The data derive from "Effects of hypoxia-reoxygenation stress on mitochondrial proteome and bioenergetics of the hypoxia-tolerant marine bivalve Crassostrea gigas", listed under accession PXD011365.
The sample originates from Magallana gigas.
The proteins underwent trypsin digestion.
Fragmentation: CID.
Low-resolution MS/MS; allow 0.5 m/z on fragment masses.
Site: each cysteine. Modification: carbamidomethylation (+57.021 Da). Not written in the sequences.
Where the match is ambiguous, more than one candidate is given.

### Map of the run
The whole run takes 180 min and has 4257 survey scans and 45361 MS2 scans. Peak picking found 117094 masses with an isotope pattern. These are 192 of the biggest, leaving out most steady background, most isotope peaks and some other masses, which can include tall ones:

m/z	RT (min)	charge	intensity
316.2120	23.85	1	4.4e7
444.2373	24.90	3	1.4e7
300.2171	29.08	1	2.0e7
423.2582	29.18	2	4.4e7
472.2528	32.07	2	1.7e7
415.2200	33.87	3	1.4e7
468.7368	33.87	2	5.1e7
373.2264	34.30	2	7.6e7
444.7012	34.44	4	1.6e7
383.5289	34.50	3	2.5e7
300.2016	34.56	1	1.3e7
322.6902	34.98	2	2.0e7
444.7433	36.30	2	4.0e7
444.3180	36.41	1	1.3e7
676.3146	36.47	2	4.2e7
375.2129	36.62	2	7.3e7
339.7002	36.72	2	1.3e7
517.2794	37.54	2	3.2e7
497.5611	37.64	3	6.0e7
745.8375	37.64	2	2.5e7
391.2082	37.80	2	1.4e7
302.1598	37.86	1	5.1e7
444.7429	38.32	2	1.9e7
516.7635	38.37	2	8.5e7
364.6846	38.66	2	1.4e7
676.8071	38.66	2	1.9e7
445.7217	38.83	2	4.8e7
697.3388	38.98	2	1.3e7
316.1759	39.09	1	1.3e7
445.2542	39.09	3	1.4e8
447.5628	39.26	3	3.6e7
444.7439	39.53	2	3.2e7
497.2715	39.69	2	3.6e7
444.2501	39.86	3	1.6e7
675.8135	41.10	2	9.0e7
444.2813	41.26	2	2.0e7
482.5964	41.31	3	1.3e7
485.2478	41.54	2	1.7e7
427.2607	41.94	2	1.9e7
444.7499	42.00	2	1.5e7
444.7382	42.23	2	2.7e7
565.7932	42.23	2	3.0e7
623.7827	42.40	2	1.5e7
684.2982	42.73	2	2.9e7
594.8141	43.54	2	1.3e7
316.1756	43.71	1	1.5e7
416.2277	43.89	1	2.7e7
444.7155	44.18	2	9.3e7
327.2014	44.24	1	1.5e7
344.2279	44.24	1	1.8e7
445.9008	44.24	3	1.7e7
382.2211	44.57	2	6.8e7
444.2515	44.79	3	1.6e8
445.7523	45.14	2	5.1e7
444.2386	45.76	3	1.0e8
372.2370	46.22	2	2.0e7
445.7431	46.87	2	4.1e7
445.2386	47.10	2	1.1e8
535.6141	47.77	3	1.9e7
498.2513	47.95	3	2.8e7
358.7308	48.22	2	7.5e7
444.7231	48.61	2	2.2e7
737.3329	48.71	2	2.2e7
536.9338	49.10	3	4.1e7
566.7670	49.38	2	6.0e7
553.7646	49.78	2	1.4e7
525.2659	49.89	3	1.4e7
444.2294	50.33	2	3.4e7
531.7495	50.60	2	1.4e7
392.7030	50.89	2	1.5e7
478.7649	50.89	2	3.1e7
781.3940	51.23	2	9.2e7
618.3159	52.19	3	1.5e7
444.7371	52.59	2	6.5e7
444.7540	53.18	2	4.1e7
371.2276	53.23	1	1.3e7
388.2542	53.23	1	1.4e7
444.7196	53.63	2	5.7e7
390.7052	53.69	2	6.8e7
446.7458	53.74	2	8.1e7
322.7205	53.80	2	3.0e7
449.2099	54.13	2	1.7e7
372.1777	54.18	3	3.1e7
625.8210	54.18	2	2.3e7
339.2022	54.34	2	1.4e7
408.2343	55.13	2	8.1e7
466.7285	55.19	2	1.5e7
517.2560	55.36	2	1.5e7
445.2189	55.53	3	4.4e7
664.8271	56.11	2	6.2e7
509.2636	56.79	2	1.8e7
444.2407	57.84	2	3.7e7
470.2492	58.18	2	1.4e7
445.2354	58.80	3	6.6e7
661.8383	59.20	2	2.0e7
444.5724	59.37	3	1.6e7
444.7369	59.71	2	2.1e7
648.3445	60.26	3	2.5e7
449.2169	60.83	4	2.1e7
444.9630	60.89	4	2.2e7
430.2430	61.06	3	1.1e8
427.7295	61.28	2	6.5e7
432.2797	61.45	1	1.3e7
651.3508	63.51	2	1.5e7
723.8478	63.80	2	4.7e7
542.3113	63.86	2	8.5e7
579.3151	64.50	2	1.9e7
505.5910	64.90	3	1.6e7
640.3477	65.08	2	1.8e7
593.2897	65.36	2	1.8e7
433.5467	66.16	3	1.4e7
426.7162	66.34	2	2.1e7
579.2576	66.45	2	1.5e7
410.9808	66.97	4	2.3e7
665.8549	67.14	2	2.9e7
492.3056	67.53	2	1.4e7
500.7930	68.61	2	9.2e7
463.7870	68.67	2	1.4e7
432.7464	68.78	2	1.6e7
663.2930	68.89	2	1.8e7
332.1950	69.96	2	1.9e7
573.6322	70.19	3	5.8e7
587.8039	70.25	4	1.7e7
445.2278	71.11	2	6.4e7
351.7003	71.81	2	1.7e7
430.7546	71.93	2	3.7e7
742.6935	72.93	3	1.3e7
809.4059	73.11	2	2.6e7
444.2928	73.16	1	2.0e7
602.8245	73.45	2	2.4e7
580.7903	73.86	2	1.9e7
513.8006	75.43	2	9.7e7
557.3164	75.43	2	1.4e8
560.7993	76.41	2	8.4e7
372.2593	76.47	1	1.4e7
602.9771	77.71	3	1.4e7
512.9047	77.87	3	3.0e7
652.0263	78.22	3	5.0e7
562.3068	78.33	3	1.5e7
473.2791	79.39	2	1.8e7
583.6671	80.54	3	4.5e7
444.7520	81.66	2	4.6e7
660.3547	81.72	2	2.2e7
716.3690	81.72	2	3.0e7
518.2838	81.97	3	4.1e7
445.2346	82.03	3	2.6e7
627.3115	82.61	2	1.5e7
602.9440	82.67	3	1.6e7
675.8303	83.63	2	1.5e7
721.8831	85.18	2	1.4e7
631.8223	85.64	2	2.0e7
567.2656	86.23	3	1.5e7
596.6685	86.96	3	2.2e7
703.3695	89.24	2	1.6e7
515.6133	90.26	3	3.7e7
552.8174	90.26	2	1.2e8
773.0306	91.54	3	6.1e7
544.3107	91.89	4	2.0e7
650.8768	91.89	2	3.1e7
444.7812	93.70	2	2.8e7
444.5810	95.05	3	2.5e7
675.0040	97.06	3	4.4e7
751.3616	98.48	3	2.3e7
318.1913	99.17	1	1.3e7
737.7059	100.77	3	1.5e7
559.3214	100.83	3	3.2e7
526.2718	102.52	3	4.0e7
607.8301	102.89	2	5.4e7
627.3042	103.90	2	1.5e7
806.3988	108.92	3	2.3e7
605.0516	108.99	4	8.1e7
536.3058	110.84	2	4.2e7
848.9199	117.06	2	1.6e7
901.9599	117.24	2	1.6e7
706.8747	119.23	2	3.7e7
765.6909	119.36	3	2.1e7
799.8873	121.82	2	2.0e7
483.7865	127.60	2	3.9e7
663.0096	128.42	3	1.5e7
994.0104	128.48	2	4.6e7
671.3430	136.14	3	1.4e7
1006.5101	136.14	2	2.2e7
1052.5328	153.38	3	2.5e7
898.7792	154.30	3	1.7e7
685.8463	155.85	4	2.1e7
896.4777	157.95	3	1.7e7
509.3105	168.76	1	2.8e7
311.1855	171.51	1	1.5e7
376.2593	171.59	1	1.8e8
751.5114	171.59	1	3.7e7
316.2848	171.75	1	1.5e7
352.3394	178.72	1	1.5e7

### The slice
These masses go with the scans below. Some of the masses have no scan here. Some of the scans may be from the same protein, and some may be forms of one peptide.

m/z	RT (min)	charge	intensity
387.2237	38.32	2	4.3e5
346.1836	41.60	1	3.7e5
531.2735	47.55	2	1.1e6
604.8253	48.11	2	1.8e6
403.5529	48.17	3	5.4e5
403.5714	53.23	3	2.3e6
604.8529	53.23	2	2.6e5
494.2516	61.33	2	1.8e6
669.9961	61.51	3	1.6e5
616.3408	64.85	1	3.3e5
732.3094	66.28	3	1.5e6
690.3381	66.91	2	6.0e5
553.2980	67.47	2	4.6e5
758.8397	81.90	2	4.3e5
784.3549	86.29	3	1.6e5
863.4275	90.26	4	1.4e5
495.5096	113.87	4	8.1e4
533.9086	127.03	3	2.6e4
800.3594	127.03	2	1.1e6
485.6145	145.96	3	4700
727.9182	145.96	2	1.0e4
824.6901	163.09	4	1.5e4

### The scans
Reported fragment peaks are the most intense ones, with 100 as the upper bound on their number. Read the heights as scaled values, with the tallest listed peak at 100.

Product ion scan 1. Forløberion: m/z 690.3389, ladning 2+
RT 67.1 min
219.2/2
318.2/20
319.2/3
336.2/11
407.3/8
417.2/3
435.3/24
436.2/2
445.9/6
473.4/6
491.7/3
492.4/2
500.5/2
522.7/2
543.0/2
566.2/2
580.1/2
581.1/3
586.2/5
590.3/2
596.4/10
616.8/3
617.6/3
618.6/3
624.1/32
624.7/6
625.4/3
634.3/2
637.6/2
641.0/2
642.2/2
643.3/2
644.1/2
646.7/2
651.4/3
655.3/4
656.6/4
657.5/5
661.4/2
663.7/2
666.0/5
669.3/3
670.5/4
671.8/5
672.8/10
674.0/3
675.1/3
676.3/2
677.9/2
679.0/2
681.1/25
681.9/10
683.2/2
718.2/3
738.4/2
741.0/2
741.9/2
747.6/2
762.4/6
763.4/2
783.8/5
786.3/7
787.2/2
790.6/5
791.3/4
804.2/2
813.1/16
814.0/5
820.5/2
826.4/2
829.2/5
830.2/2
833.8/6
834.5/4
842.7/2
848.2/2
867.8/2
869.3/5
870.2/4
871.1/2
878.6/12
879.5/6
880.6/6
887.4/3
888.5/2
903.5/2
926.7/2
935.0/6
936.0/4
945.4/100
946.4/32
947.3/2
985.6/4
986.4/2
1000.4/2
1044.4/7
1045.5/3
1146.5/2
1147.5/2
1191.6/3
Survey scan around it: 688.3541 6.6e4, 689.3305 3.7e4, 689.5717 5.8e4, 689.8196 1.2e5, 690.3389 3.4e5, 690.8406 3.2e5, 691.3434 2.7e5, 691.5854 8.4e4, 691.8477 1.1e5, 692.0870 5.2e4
Sequence: STFVPEEQLDSK (near certain)
Assignments: 318.2 = b3-18 | 336.2 = b3 | 407.3 = a4 | 417.2 = b4-18 | 435.3 = b4 | 436.2 = b4 iso1 | 590.3 = y5 | 596.4 = y10^2 | 681.1 = precursor-18^2 | 762.4 = a7 | 945.4 = y8 | 946.4 = y8 iso1 | 1146.5 = b10 | 1147.5 = b10 iso1 | 1191.6 = y10

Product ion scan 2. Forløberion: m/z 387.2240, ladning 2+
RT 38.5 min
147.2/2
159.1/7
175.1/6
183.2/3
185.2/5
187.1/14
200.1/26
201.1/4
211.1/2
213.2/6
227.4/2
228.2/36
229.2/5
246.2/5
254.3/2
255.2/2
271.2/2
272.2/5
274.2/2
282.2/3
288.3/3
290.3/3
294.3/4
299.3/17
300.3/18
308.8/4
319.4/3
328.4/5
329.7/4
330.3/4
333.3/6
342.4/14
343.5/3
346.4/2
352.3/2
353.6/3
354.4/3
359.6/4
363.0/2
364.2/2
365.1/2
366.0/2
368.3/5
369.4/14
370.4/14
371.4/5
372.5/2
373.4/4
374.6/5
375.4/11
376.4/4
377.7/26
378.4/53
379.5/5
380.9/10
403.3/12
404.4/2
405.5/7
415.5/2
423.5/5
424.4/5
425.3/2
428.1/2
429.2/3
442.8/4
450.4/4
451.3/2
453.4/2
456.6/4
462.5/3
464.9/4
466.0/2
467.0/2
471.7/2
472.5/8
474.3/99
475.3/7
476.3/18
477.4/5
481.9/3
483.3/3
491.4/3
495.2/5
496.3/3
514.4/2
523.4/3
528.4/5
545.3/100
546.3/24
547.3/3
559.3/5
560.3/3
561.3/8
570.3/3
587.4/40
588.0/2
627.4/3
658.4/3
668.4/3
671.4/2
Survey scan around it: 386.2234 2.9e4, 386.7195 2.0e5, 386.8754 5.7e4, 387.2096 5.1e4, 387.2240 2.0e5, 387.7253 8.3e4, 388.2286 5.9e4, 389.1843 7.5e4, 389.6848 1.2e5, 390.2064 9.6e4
Sequence: DAIVEVK (very likely)
Assignments: 147.2 = y1 | 159.1 = a2 | 187.1 = b2 | 228.2 = y2-18 | 246.2 = y2 | 272.2 = a3 | 300.3 = b3 | 375.4 = y3 | 376.4 = y3 iso1 | 378.4 = precursor-18^2 | 474.3 = y4 | 475.3 = y4 iso1 | 528.4 = b5 | 587.4 = y5 | 627.4 = b6 | 658.4 = y6

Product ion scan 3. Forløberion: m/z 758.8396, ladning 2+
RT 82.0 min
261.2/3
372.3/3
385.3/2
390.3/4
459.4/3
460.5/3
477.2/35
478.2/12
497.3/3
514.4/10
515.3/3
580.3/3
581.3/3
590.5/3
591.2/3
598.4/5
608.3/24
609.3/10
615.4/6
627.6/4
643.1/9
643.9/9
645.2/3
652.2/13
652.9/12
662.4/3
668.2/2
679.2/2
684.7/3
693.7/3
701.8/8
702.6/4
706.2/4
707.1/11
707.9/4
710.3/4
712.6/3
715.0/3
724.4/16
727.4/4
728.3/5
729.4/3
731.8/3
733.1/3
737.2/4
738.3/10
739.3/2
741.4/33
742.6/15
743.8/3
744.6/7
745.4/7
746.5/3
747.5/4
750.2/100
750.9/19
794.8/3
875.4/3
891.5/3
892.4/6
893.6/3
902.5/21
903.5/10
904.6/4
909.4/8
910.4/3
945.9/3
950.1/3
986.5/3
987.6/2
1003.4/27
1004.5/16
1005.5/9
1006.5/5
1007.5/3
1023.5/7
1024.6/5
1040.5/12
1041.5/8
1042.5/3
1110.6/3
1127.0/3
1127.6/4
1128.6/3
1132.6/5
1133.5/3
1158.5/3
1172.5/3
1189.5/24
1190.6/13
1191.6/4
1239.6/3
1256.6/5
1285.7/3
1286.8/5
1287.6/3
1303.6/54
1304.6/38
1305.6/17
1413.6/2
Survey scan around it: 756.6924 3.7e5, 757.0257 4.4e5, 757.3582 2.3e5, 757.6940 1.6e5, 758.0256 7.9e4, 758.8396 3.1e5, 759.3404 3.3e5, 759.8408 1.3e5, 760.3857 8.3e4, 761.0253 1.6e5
Sequence: NVNGETFFMSQ(+0.98)NK (very likely)
Assignments: 261.2 = y2 | 385.3 = b4 | 390.3 = y3 | 477.2 = y4 | 478.2 = y4 iso1 | 497.3 = b5-17 | 514.4 = b5 | 515.3 = b5 iso1 | 608.3 = y5 | 609.3 = y5 iso1 | 615.4 = b6 | 652.2 = y11^2 | 738.3 = y6-17 | 739.3 = y6-17 iso1 | 745.4 = b7-17 | 746.5 = b7-17 iso1 | 750.2 = precursor-18^2 | 891.5 = b8-18 | 892.4 = b8-17 | 902.5 = y7 | 903.5 = y7 iso1 | 909.4 = b8 | 910.4 = b8 iso1 | 986.5 = y8-17 | 1003.4 = y8 | 1004.5 = y8 iso1 | 1023.5 = b9-17 | 1024.6 = b9-17 iso1 | 1040.5 = b9 | 1041.5 = b9 iso1 | 1110.6 = b10-17 | 1127.6 = b10 | 1128.6 = b10 iso1 | 1132.6 = y9 | 1133.5 = y9 iso1 | 1172.5 = y10-17 | 1189.5 = y10 | 1190.6 = y10 iso1 | 1239.6 = b11-17 | 1256.6 = b11 | 1285.7 = y11-18 | 1303.6 = y11 | 1304.6 = y11 iso1

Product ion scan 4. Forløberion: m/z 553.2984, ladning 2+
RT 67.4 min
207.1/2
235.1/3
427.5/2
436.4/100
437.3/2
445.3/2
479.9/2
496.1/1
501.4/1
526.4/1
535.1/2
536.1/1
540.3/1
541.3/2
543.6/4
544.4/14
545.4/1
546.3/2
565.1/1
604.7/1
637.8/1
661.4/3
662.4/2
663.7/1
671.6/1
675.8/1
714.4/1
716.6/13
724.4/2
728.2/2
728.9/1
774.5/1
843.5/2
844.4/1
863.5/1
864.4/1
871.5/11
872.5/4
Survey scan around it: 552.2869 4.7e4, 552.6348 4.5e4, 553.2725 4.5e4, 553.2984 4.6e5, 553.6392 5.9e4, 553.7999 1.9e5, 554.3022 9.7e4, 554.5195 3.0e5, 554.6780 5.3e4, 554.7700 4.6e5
Sequence: FSPLDTAQVK (near certain)
Assignments: 235.1 = b2 | 436.4 = y8^2 | 544.4 = precursor-18^2 | 871.5 = y8 | 872.5 = y8 iso1

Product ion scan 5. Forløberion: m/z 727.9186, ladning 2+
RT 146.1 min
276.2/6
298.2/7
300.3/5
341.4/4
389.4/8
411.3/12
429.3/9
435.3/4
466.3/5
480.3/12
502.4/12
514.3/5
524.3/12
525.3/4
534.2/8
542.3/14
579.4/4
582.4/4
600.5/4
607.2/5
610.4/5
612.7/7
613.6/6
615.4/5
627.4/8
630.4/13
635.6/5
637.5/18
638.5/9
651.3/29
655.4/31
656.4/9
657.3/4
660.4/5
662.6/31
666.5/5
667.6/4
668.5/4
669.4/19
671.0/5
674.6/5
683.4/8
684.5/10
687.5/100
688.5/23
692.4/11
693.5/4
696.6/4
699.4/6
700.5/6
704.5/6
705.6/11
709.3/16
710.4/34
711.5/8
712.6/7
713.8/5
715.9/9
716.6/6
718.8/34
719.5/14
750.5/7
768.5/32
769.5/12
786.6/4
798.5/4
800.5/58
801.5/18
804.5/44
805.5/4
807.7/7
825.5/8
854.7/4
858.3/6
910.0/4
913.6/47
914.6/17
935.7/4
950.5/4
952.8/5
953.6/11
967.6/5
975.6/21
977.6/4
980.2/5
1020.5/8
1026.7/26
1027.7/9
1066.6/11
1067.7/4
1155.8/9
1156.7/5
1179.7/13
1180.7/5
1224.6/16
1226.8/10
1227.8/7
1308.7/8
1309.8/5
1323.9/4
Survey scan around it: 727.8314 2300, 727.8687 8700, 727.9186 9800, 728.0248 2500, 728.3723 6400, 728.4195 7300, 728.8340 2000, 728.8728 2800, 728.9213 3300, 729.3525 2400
Sequence: MPAELLLGQLLEK (near certain)
Assignments: 276.2 = y2 | 300.3 = b3 | 389.4 = y3 | 411.3 = b4-18 | 429.3 = b4 | 502.4 = y4 | 514.3 = a5 | 524.3 = b5-18 | 525.3 = b5-18 iso1 | 542.3 = b5 | 627.4 = a6 | 630.4 = y5 | 637.5 = b6-18 | 638.5 = b6-18 iso1 | 655.4 = b6 | 656.4 = b6 iso1 | 662.6 = y12^2 | 669.4 = y6-18 | 687.5 = y6 | 688.5 = y6 iso1 | 718.8 = precursor-18^2 | 750.5 = b7-18 | 768.5 = b7 | 769.5 = b7 iso1 | 800.5 = y7 | 801.5 = y7 iso1 | 825.5 = b8 | 913.6 = y8 | 914.6 = y8 iso1 | 953.6 = b9 | 1026.7 = y9 | 1027.7 = y9 iso1 | 1066.6 = b10 | 1067.7 = b10 iso1 | 1155.8 = y10 | 1156.7 = y10 iso1 | 1179.7 = b11 | 1180.7 = b11 iso1 | 1226.8 = y11 | 1227.8 = y11 iso1 | 1308.7 = b12 | 1309.8 = b12 iso1 | 1323.9 = y12

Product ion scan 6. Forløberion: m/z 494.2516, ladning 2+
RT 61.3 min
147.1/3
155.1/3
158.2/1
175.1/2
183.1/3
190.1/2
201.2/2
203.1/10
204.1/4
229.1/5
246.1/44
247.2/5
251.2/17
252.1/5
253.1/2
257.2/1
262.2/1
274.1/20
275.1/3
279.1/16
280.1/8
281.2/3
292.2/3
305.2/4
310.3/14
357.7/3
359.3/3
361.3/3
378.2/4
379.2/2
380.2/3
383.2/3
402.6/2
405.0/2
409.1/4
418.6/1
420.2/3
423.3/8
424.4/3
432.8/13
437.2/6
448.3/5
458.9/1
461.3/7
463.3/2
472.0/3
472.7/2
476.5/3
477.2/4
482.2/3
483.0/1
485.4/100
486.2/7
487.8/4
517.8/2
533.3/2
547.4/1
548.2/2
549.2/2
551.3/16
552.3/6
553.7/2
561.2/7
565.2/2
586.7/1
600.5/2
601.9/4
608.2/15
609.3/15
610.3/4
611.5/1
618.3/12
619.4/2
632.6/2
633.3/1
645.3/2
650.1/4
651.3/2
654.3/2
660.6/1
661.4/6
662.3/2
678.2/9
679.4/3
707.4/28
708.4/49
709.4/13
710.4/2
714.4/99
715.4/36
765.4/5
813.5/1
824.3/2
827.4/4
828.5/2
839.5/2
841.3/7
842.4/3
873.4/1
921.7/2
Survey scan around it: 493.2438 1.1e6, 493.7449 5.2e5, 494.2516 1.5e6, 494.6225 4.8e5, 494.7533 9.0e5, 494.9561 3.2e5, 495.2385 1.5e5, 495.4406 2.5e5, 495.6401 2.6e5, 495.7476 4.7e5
Sequence: CLYQIYK (near certain)
Assignments: 147.1 = y1 | 246.1 = a2 | 274.1 = b2 | 292.2 = y2-18 | 310.3 = y2 | 423.3 = y3 | 424.4 = y3 iso1 | 437.2 = b3 | 485.4 = precursor-18^2 | 551.3 = y4 | 552.3 = y4 iso1 | 661.4 = b5-17 | 662.3 = b5-17 iso1 | 678.2 = b5 | 679.4 = b5 iso1 | 714.4 = y5 | 715.4 = y5 iso1 | 827.4 = y6 | 828.5 = y6 iso1 | 841.3 = b6 | 842.4 = b6 iso1

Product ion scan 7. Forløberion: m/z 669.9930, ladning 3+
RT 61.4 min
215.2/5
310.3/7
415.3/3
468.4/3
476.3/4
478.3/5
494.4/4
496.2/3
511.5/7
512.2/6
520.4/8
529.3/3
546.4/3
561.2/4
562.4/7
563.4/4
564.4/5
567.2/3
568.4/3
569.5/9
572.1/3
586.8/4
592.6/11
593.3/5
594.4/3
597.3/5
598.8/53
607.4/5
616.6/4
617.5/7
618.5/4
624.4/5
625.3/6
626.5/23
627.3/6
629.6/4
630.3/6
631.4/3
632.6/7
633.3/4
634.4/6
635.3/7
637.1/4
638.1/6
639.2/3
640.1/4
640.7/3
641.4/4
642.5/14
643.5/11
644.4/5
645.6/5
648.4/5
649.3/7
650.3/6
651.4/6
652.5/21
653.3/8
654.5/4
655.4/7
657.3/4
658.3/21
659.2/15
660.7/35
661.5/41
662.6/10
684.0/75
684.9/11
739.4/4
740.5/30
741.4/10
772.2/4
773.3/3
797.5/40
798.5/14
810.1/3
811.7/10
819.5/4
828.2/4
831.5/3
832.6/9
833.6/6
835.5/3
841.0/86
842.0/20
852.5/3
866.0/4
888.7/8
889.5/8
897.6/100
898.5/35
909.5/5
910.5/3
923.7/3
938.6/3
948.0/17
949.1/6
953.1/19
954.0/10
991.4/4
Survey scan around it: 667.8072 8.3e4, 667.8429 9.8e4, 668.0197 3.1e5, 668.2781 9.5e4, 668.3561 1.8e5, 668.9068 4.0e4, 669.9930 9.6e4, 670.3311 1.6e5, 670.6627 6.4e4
Sequence: LTLSNIDQTSERGDGM(+15.99)VR (very likely)
Assignments: 215.2 = b2 | 415.3 = b4 | 478.3 = y4 | 529.3 = b5 | 598.8 = y16^3 | 626.5 = y11^2 | 642.5 = b6 | 684.0 = y12^2 | 740.5 = y13^2 | 797.5 = y14^2 | 841.0 = y15^2 | 897.6 = y16^2 | 948.0 = y17^2

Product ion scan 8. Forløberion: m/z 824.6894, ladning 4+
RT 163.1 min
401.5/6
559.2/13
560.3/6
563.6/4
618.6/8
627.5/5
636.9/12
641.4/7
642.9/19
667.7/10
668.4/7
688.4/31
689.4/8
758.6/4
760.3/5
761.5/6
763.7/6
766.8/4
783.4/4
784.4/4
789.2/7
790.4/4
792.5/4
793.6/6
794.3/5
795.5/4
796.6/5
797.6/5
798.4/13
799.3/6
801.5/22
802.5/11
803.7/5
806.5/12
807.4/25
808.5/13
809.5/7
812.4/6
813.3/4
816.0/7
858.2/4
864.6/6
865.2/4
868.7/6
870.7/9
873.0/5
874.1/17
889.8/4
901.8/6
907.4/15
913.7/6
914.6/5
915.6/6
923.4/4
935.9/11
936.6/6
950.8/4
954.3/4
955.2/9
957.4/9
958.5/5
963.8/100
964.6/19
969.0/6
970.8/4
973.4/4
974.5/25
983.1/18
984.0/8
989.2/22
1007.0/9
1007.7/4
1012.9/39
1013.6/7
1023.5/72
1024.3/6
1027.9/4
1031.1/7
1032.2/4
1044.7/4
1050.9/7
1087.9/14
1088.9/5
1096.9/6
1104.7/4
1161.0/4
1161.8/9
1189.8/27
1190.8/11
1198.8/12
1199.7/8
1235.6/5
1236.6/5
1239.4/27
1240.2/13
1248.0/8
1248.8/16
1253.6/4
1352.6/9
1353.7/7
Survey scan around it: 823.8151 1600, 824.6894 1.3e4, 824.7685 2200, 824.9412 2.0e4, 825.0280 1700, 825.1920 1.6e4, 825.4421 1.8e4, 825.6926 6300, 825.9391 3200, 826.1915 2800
Sequence: EVFDSVLNHETVPLVVHYLFGVLENLANK (near certain)
Assignments: 559.2 = y5 | 642.9 = y17^3 | 688.4 = y6 | 689.4 = y6 iso1 | 783.4 = y7-18 | 798.4 = y21^3 | 801.5 = y7 | 802.5 = y7 iso1 | 874.1 = y23^3 | 935.9 = y25^3 | 957.4 = y9 | 963.8 = y17^2 | 974.5 = y26^3 | 989.2 = b26^3 | 1012.9 = b27^3 or y18^2 | 1023.5 = y27^3 or b9-18 | 1104.7 = y10 | 1189.8 = b21-18^2 | 1198.8 = b21^2 | 1239.4 = b22-18^2 | 1352.6 = b12-18

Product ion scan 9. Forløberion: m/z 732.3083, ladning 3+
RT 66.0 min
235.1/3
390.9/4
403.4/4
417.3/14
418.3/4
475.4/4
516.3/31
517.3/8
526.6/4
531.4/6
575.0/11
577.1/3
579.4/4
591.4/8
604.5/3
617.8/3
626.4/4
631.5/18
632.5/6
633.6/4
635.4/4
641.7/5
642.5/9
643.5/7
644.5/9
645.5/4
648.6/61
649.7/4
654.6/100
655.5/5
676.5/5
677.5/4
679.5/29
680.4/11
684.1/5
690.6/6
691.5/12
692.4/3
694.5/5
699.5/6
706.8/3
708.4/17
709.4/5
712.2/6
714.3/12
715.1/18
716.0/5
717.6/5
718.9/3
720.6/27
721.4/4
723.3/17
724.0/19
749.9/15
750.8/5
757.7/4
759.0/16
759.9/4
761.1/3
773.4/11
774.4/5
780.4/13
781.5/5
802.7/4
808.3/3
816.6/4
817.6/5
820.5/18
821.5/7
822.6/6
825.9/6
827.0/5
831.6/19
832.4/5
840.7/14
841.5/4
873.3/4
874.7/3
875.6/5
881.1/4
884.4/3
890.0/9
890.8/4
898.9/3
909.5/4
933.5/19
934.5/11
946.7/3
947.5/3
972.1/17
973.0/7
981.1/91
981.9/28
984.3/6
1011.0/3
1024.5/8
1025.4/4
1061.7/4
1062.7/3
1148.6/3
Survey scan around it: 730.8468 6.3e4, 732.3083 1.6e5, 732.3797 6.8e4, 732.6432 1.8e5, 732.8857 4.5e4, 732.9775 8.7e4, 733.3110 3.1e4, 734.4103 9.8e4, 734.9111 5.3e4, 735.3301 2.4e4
Sequence: none found

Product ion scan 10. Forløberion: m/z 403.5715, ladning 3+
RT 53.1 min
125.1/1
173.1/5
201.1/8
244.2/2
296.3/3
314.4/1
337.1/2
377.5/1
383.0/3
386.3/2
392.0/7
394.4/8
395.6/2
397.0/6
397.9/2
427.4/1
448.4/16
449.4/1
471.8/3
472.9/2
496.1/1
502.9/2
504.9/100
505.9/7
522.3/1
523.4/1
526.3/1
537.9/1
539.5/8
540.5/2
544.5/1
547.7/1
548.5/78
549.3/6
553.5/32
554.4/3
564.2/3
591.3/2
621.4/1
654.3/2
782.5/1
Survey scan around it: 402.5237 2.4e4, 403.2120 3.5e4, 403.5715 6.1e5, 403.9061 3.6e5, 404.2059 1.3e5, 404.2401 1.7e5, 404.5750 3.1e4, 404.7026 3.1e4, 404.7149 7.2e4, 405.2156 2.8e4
Sequence: LSLLQQEHLK (near certain)
Assignments: 173.1 = a2 | 201.1 = b2 | 296.3 = b3-18 | 337.1 = y8^3 | 392.0 = y6^2 | 448.4 = y7^2 | 504.9 = y8^2 | 539.5 = y9-18^2 | 548.5 = y9^2

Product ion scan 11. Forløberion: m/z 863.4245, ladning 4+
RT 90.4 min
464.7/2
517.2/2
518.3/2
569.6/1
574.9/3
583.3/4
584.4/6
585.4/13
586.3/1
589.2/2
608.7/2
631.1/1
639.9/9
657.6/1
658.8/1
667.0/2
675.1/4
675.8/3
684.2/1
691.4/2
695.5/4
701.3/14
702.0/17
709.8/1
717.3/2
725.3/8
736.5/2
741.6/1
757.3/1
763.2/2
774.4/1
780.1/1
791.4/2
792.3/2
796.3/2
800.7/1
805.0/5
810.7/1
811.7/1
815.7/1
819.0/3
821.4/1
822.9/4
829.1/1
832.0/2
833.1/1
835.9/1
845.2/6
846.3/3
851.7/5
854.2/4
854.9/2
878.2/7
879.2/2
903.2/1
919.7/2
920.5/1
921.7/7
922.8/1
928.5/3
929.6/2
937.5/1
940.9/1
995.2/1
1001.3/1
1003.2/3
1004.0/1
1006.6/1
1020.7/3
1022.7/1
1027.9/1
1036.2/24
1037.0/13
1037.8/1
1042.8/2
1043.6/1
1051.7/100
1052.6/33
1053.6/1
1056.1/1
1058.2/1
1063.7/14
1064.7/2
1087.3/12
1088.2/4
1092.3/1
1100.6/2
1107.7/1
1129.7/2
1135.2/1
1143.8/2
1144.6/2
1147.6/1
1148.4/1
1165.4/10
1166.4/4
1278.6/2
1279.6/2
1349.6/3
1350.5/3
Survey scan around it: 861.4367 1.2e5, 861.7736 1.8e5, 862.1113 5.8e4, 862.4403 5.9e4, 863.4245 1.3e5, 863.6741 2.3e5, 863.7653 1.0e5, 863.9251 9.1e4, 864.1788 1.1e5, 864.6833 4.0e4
Sequence: YVEDNSTGAVEIAPYSPVSPQEDIEEKDKLK (near certain)
Assignments: 639.9 = b12^2 | 701.3 = y18^3 | 878.2 = y15^2 | 921.7 = y16^2 | 1003.2 = y17^2 | 1036.2 = b10 | 1051.7 = y18^2 | 1063.7 = y29^3 | 1087.3 = y19^2 | 1143.8 = y20^2 | 1165.4 = b11 | 1166.4 = b11 iso1 | 1349.6 = b13 | 1350.5 = b13 iso1

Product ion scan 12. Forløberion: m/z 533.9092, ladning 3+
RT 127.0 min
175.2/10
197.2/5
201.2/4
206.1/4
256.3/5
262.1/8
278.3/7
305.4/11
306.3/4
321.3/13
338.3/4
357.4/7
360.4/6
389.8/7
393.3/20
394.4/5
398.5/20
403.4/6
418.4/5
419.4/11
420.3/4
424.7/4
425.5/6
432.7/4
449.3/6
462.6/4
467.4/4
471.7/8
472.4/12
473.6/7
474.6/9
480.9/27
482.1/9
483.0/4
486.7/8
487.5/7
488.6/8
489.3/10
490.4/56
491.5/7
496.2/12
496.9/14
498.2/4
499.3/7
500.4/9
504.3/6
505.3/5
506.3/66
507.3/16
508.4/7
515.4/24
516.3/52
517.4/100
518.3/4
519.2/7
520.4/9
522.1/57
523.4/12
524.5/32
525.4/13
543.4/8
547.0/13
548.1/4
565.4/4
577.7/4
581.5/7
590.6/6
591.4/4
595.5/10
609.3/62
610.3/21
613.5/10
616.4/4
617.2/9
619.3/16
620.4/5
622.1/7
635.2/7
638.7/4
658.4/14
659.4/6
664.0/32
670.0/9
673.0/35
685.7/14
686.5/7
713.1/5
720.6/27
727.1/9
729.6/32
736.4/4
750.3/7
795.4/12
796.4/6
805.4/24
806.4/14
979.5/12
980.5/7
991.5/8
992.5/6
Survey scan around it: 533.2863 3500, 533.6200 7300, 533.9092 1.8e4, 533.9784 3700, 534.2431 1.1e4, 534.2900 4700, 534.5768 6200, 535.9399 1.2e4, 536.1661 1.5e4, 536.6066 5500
Sequence: AAITDADFWSEMSR (near certain)
Assignments: 175.2 = y1 | 256.3 = b3 | 262.1 = y2 | 305.4 = y5^2 | 357.4 = b4 | 393.3 = y3 | 398.5 = y6^2 | 472.4 = b5 | 496.2 = b9^2 | 504.3 = y4-18 | 520.4 = y8-18^2 | 522.1 = y4 | 543.4 = b6 | 595.5 = b11-18^2 | 609.3 = y5 | 610.3 = y5 iso1 | 613.5 = y10-18^2 | 658.4 = b7 | 659.4 = b7 iso1 | 664.0 = y11-18^2 | 670.0 = b12^2 | 673.0 = y11^2 | 729.6 = y12^2 | 795.4 = y6 | 796.4 = y6 iso1 | 805.4 = b8 | 806.4 = b8 iso1 | 991.5 = b9 | 992.5 = b9 iso1

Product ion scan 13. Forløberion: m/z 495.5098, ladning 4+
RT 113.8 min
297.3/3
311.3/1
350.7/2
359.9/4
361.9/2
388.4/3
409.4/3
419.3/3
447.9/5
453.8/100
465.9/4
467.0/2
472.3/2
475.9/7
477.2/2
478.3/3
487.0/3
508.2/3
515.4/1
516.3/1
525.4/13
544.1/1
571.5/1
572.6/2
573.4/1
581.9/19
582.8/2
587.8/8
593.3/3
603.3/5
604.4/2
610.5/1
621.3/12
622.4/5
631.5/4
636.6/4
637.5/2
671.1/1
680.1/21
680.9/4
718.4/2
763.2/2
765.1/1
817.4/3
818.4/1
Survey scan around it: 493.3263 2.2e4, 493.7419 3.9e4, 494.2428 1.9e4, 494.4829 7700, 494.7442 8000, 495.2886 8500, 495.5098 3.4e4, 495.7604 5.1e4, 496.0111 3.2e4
Sequence: FAMTGIPVLVLDTGDHHR (near certain)
Assignments: 453.8 = y12^3 | 465.9 = b9^2 | 508.2 = b5 | 525.4 = y9^2 | 581.9 = y10^2 | 587.8 = y16^3 | 621.3 = y5 or b6 | 631.5 = y11^2 | 680.1 = y12^2 or b13^2 | 817.4 = b8 | 818.4 = b8 iso1

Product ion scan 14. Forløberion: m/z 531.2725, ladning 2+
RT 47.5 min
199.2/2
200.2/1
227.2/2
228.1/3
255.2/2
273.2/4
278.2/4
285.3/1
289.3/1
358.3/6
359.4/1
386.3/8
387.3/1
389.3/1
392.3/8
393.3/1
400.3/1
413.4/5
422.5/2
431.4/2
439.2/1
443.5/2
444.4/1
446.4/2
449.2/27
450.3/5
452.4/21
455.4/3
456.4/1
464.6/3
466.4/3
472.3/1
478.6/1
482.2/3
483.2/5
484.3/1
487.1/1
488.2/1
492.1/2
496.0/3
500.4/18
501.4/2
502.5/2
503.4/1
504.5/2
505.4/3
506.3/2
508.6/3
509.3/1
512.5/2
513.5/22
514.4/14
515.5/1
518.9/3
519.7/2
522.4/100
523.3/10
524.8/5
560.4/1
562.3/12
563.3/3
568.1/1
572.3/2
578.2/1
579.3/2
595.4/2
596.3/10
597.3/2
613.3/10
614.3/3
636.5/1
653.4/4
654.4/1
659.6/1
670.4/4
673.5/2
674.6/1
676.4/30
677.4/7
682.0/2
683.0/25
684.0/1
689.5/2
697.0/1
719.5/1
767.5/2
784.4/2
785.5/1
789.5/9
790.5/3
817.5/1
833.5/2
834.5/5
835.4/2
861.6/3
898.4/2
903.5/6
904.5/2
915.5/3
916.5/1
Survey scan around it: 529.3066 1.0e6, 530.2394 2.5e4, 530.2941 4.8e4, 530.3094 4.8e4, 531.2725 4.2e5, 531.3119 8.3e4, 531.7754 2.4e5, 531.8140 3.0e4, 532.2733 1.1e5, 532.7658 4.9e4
Sequence: GTNLNIGNMK (near certain)
Assignments: 273.2 = b3 | 278.2 = y2 | 358.3 = a4 | 386.3 = b4 | 387.3 = b4 iso1 | 392.3 = y3 | 393.3 = y3 iso1 | 449.2 = y4 | 450.3 = y4 iso1 | 452.4 = y8^2 | 483.2 = b5-17 | 484.3 = b5-17 iso1 | 500.4 = b5 | 501.4 = b5 iso1 | 522.4 = precursor-18^2 | 562.3 = y5 | 563.3 = y5 iso1 | 596.3 = b6-17 | 597.3 = b6-17 iso1 | 613.3 = b6 | 614.3 = b6 iso1 | 653.4 = b7-17 | 654.4 = b7-17 iso1 | 670.4 = b7 | 676.4 = y6 | 677.4 = y6 iso1 | 784.4 = b8 | 785.5 = b8 iso1 | 789.5 = y7 | 790.5 = y7 iso1 | 903.5 = y8 | 904.5 = y8 iso1 | 915.5 = b9 | 916.5 = b9 iso1

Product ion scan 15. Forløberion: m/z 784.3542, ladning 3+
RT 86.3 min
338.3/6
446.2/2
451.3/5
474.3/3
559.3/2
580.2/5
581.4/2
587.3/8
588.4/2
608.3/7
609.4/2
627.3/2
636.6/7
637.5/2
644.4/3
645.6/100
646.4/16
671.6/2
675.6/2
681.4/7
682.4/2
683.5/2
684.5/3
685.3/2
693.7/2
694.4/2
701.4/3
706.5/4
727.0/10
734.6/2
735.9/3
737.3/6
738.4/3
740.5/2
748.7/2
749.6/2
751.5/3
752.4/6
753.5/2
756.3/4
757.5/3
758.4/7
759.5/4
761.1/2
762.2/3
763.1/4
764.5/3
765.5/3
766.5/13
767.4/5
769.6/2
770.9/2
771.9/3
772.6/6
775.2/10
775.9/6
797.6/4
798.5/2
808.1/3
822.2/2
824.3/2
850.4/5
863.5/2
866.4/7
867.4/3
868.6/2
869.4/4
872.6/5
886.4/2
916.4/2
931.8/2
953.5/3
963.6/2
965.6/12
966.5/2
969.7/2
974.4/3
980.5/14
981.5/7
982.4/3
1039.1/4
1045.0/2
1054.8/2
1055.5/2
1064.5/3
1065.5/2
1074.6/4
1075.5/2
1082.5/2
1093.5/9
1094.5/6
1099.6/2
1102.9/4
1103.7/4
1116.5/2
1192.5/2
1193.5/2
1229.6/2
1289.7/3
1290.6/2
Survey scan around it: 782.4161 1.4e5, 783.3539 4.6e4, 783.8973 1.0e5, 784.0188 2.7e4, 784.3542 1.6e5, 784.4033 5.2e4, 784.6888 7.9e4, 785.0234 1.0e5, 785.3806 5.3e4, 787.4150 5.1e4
Sequence: NKPASEMPSTDEVDLEWM(+15.99)AGK (near certain)
Assignments: 608.3 = y5 | 609.4 = y5 iso1 | 627.3 = b6 | 645.6 = y11-18^2 | 737.3 = y6 | 738.4 = y6 iso1 | 758.4 = b7 | 759.5 = b7 iso1 | 850.4 = y7 | 965.6 = y8 or b17^2 | 1064.5 = y9 | 1065.5 = y9 iso1

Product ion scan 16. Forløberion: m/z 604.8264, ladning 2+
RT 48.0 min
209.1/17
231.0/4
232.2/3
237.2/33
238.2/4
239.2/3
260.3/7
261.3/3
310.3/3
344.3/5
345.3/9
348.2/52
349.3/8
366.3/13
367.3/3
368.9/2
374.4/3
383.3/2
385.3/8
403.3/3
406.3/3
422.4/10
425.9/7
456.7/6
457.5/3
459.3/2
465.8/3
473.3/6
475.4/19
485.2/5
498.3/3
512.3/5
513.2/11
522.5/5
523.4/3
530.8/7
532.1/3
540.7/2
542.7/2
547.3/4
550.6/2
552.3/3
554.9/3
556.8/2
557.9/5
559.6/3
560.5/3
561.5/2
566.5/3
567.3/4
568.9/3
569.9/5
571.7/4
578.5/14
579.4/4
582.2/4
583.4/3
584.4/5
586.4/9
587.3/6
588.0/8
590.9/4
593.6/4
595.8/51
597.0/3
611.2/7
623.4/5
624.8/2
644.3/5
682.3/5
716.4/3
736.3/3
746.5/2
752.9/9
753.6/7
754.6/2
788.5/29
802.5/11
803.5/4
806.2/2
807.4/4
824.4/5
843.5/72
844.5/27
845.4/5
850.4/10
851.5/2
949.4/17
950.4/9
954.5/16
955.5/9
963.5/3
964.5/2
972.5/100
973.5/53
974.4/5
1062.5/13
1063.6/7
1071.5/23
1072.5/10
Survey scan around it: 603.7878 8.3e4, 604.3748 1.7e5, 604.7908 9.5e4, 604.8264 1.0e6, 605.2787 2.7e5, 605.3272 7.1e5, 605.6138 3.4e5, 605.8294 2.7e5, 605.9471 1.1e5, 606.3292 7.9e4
Sequence: HVEPCLNVIK (near certain)
Assignments: 209.1 = a2 | 237.2 = b2 | 260.3 = y2 | 348.2 = b3-18 | 366.3 = b3 | 367.3 = b3 iso1 | 422.4 = y7^2 | 473.3 = y4 | 475.4 = b8^2 | 586.4 = y5 | 595.8 = precursor-18^2 | 736.3 = b6 | 746.5 = y6 | 843.5 = y7 | 844.5 = y7 iso1 | 850.4 = b7 | 851.5 = b7 iso1 | 949.4 = b8 | 950.4 = b8 iso1 | 954.5 = y8-18 | 955.5 = y8-18 iso1 | 972.5 = y8 | 973.5 = y8 iso1 | 1062.5 = b9 | 1063.6 = b9 iso1 | 1071.5 = y9 | 1072.5 = y9 iso1

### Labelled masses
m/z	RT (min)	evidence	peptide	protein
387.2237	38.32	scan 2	DAIVEVK	Transmembrane 9 superfamily member (A0A8W8J331)
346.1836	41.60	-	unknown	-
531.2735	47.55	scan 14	GTNLNIGNMK	Sema domain-containing protein (A0A8W8LTF4)
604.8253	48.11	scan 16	HVEPCLNVIK	Sema domain-containing protein (A0A8W8LTF4)
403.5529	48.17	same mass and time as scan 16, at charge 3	HVEPCLNVIK	Sema domain-containing protein (A0A8W8LTF4)
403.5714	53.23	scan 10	LSLLQQEHLK	Sema domain-containing protein (A0A8W8LTF4)
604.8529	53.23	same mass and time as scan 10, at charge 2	LSLLQQEHLK	Sema domain-containing protein (A0A8W8LTF4)
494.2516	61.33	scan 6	CLYQIYK	Sema domain-containing protein (A0A8W8LTF4)
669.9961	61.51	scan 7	LTLSNIDQTSERGDGM(+15.99)VR	Sema domain-containing protein (A0A8W8LTF4)
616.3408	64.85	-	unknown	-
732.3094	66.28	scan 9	unknown	-
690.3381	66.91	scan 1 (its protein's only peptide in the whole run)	STFVPEEQLDSK	Heat shock 70 kDa protein 12B (A0A8W8L6T1) (rests on one peptide)
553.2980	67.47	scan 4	FSPLDTAQVK	Pyridoxal-dependent decarboxylase domain-containing protein 1 (A0A8W8LPS6)
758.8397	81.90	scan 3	NVNGETFFMSQ(+0.98)NK	Sema domain-containing protein (A0A8W8LTF4)
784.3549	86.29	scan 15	NKPASEMPSTDEVDLEWM(+15.99)AGK	Sema domain-containing protein (A0A8W8LTF4)
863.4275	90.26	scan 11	YVEDNSTGAVEIAPYSPVSPQEDIEEKDKLK	Pyridoxal-dependent decarboxylase domain-containing protein 1 (A0A8W8LPS6)
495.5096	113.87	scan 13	FAMTGIPVLVLDTGDHHR	Uncharacterized protein (K1PHI0)
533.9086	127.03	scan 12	AAITDADFWSEMSR	Sema domain-containing protein (A0A8W8LTF4)
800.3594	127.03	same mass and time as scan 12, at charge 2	AAITDADFWSEMSR	Sema domain-containing protein (A0A8W8LTF4)
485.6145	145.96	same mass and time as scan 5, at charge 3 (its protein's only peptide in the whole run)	MPAELLLGQLLEK	TGF-beta-activated kinase 1 and MAP3K7-binding protein 1 (A0A8W8JCR3) (rests on one peptide)
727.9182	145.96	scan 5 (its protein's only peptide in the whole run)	MPAELLLGQLLEK	TGF-beta-activated kinase 1 and MAP3K7-binding protein 1 (A0A8W8JCR3) (rests on one peptide)
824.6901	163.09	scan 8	EVFDSVLNHETVPLVVHYLFGVLENLANK	Sema domain-containing protein (A0A8W8LTF4)

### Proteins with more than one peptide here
- Scans 3, 6, 7, 8, 10, 12, 14, 15 and 16: 9 peptides of Sema domain-containing protein (A0A8W8LTF4, Magallana gigas). These scans cover residues 450-462, 931-940, 1497-1524, 1528-1545, 1657-1685, 1724-1733 and 1778-1801 of its 1852 residues.
- Scans 4 and 11: 2 peptides of Pyridoxal-dependent decarboxylase domain-containing protein 1 (A0A8W8LPS6, Magallana gigas). These scans cover residues 513-543 and 580-589 of its 934 residues.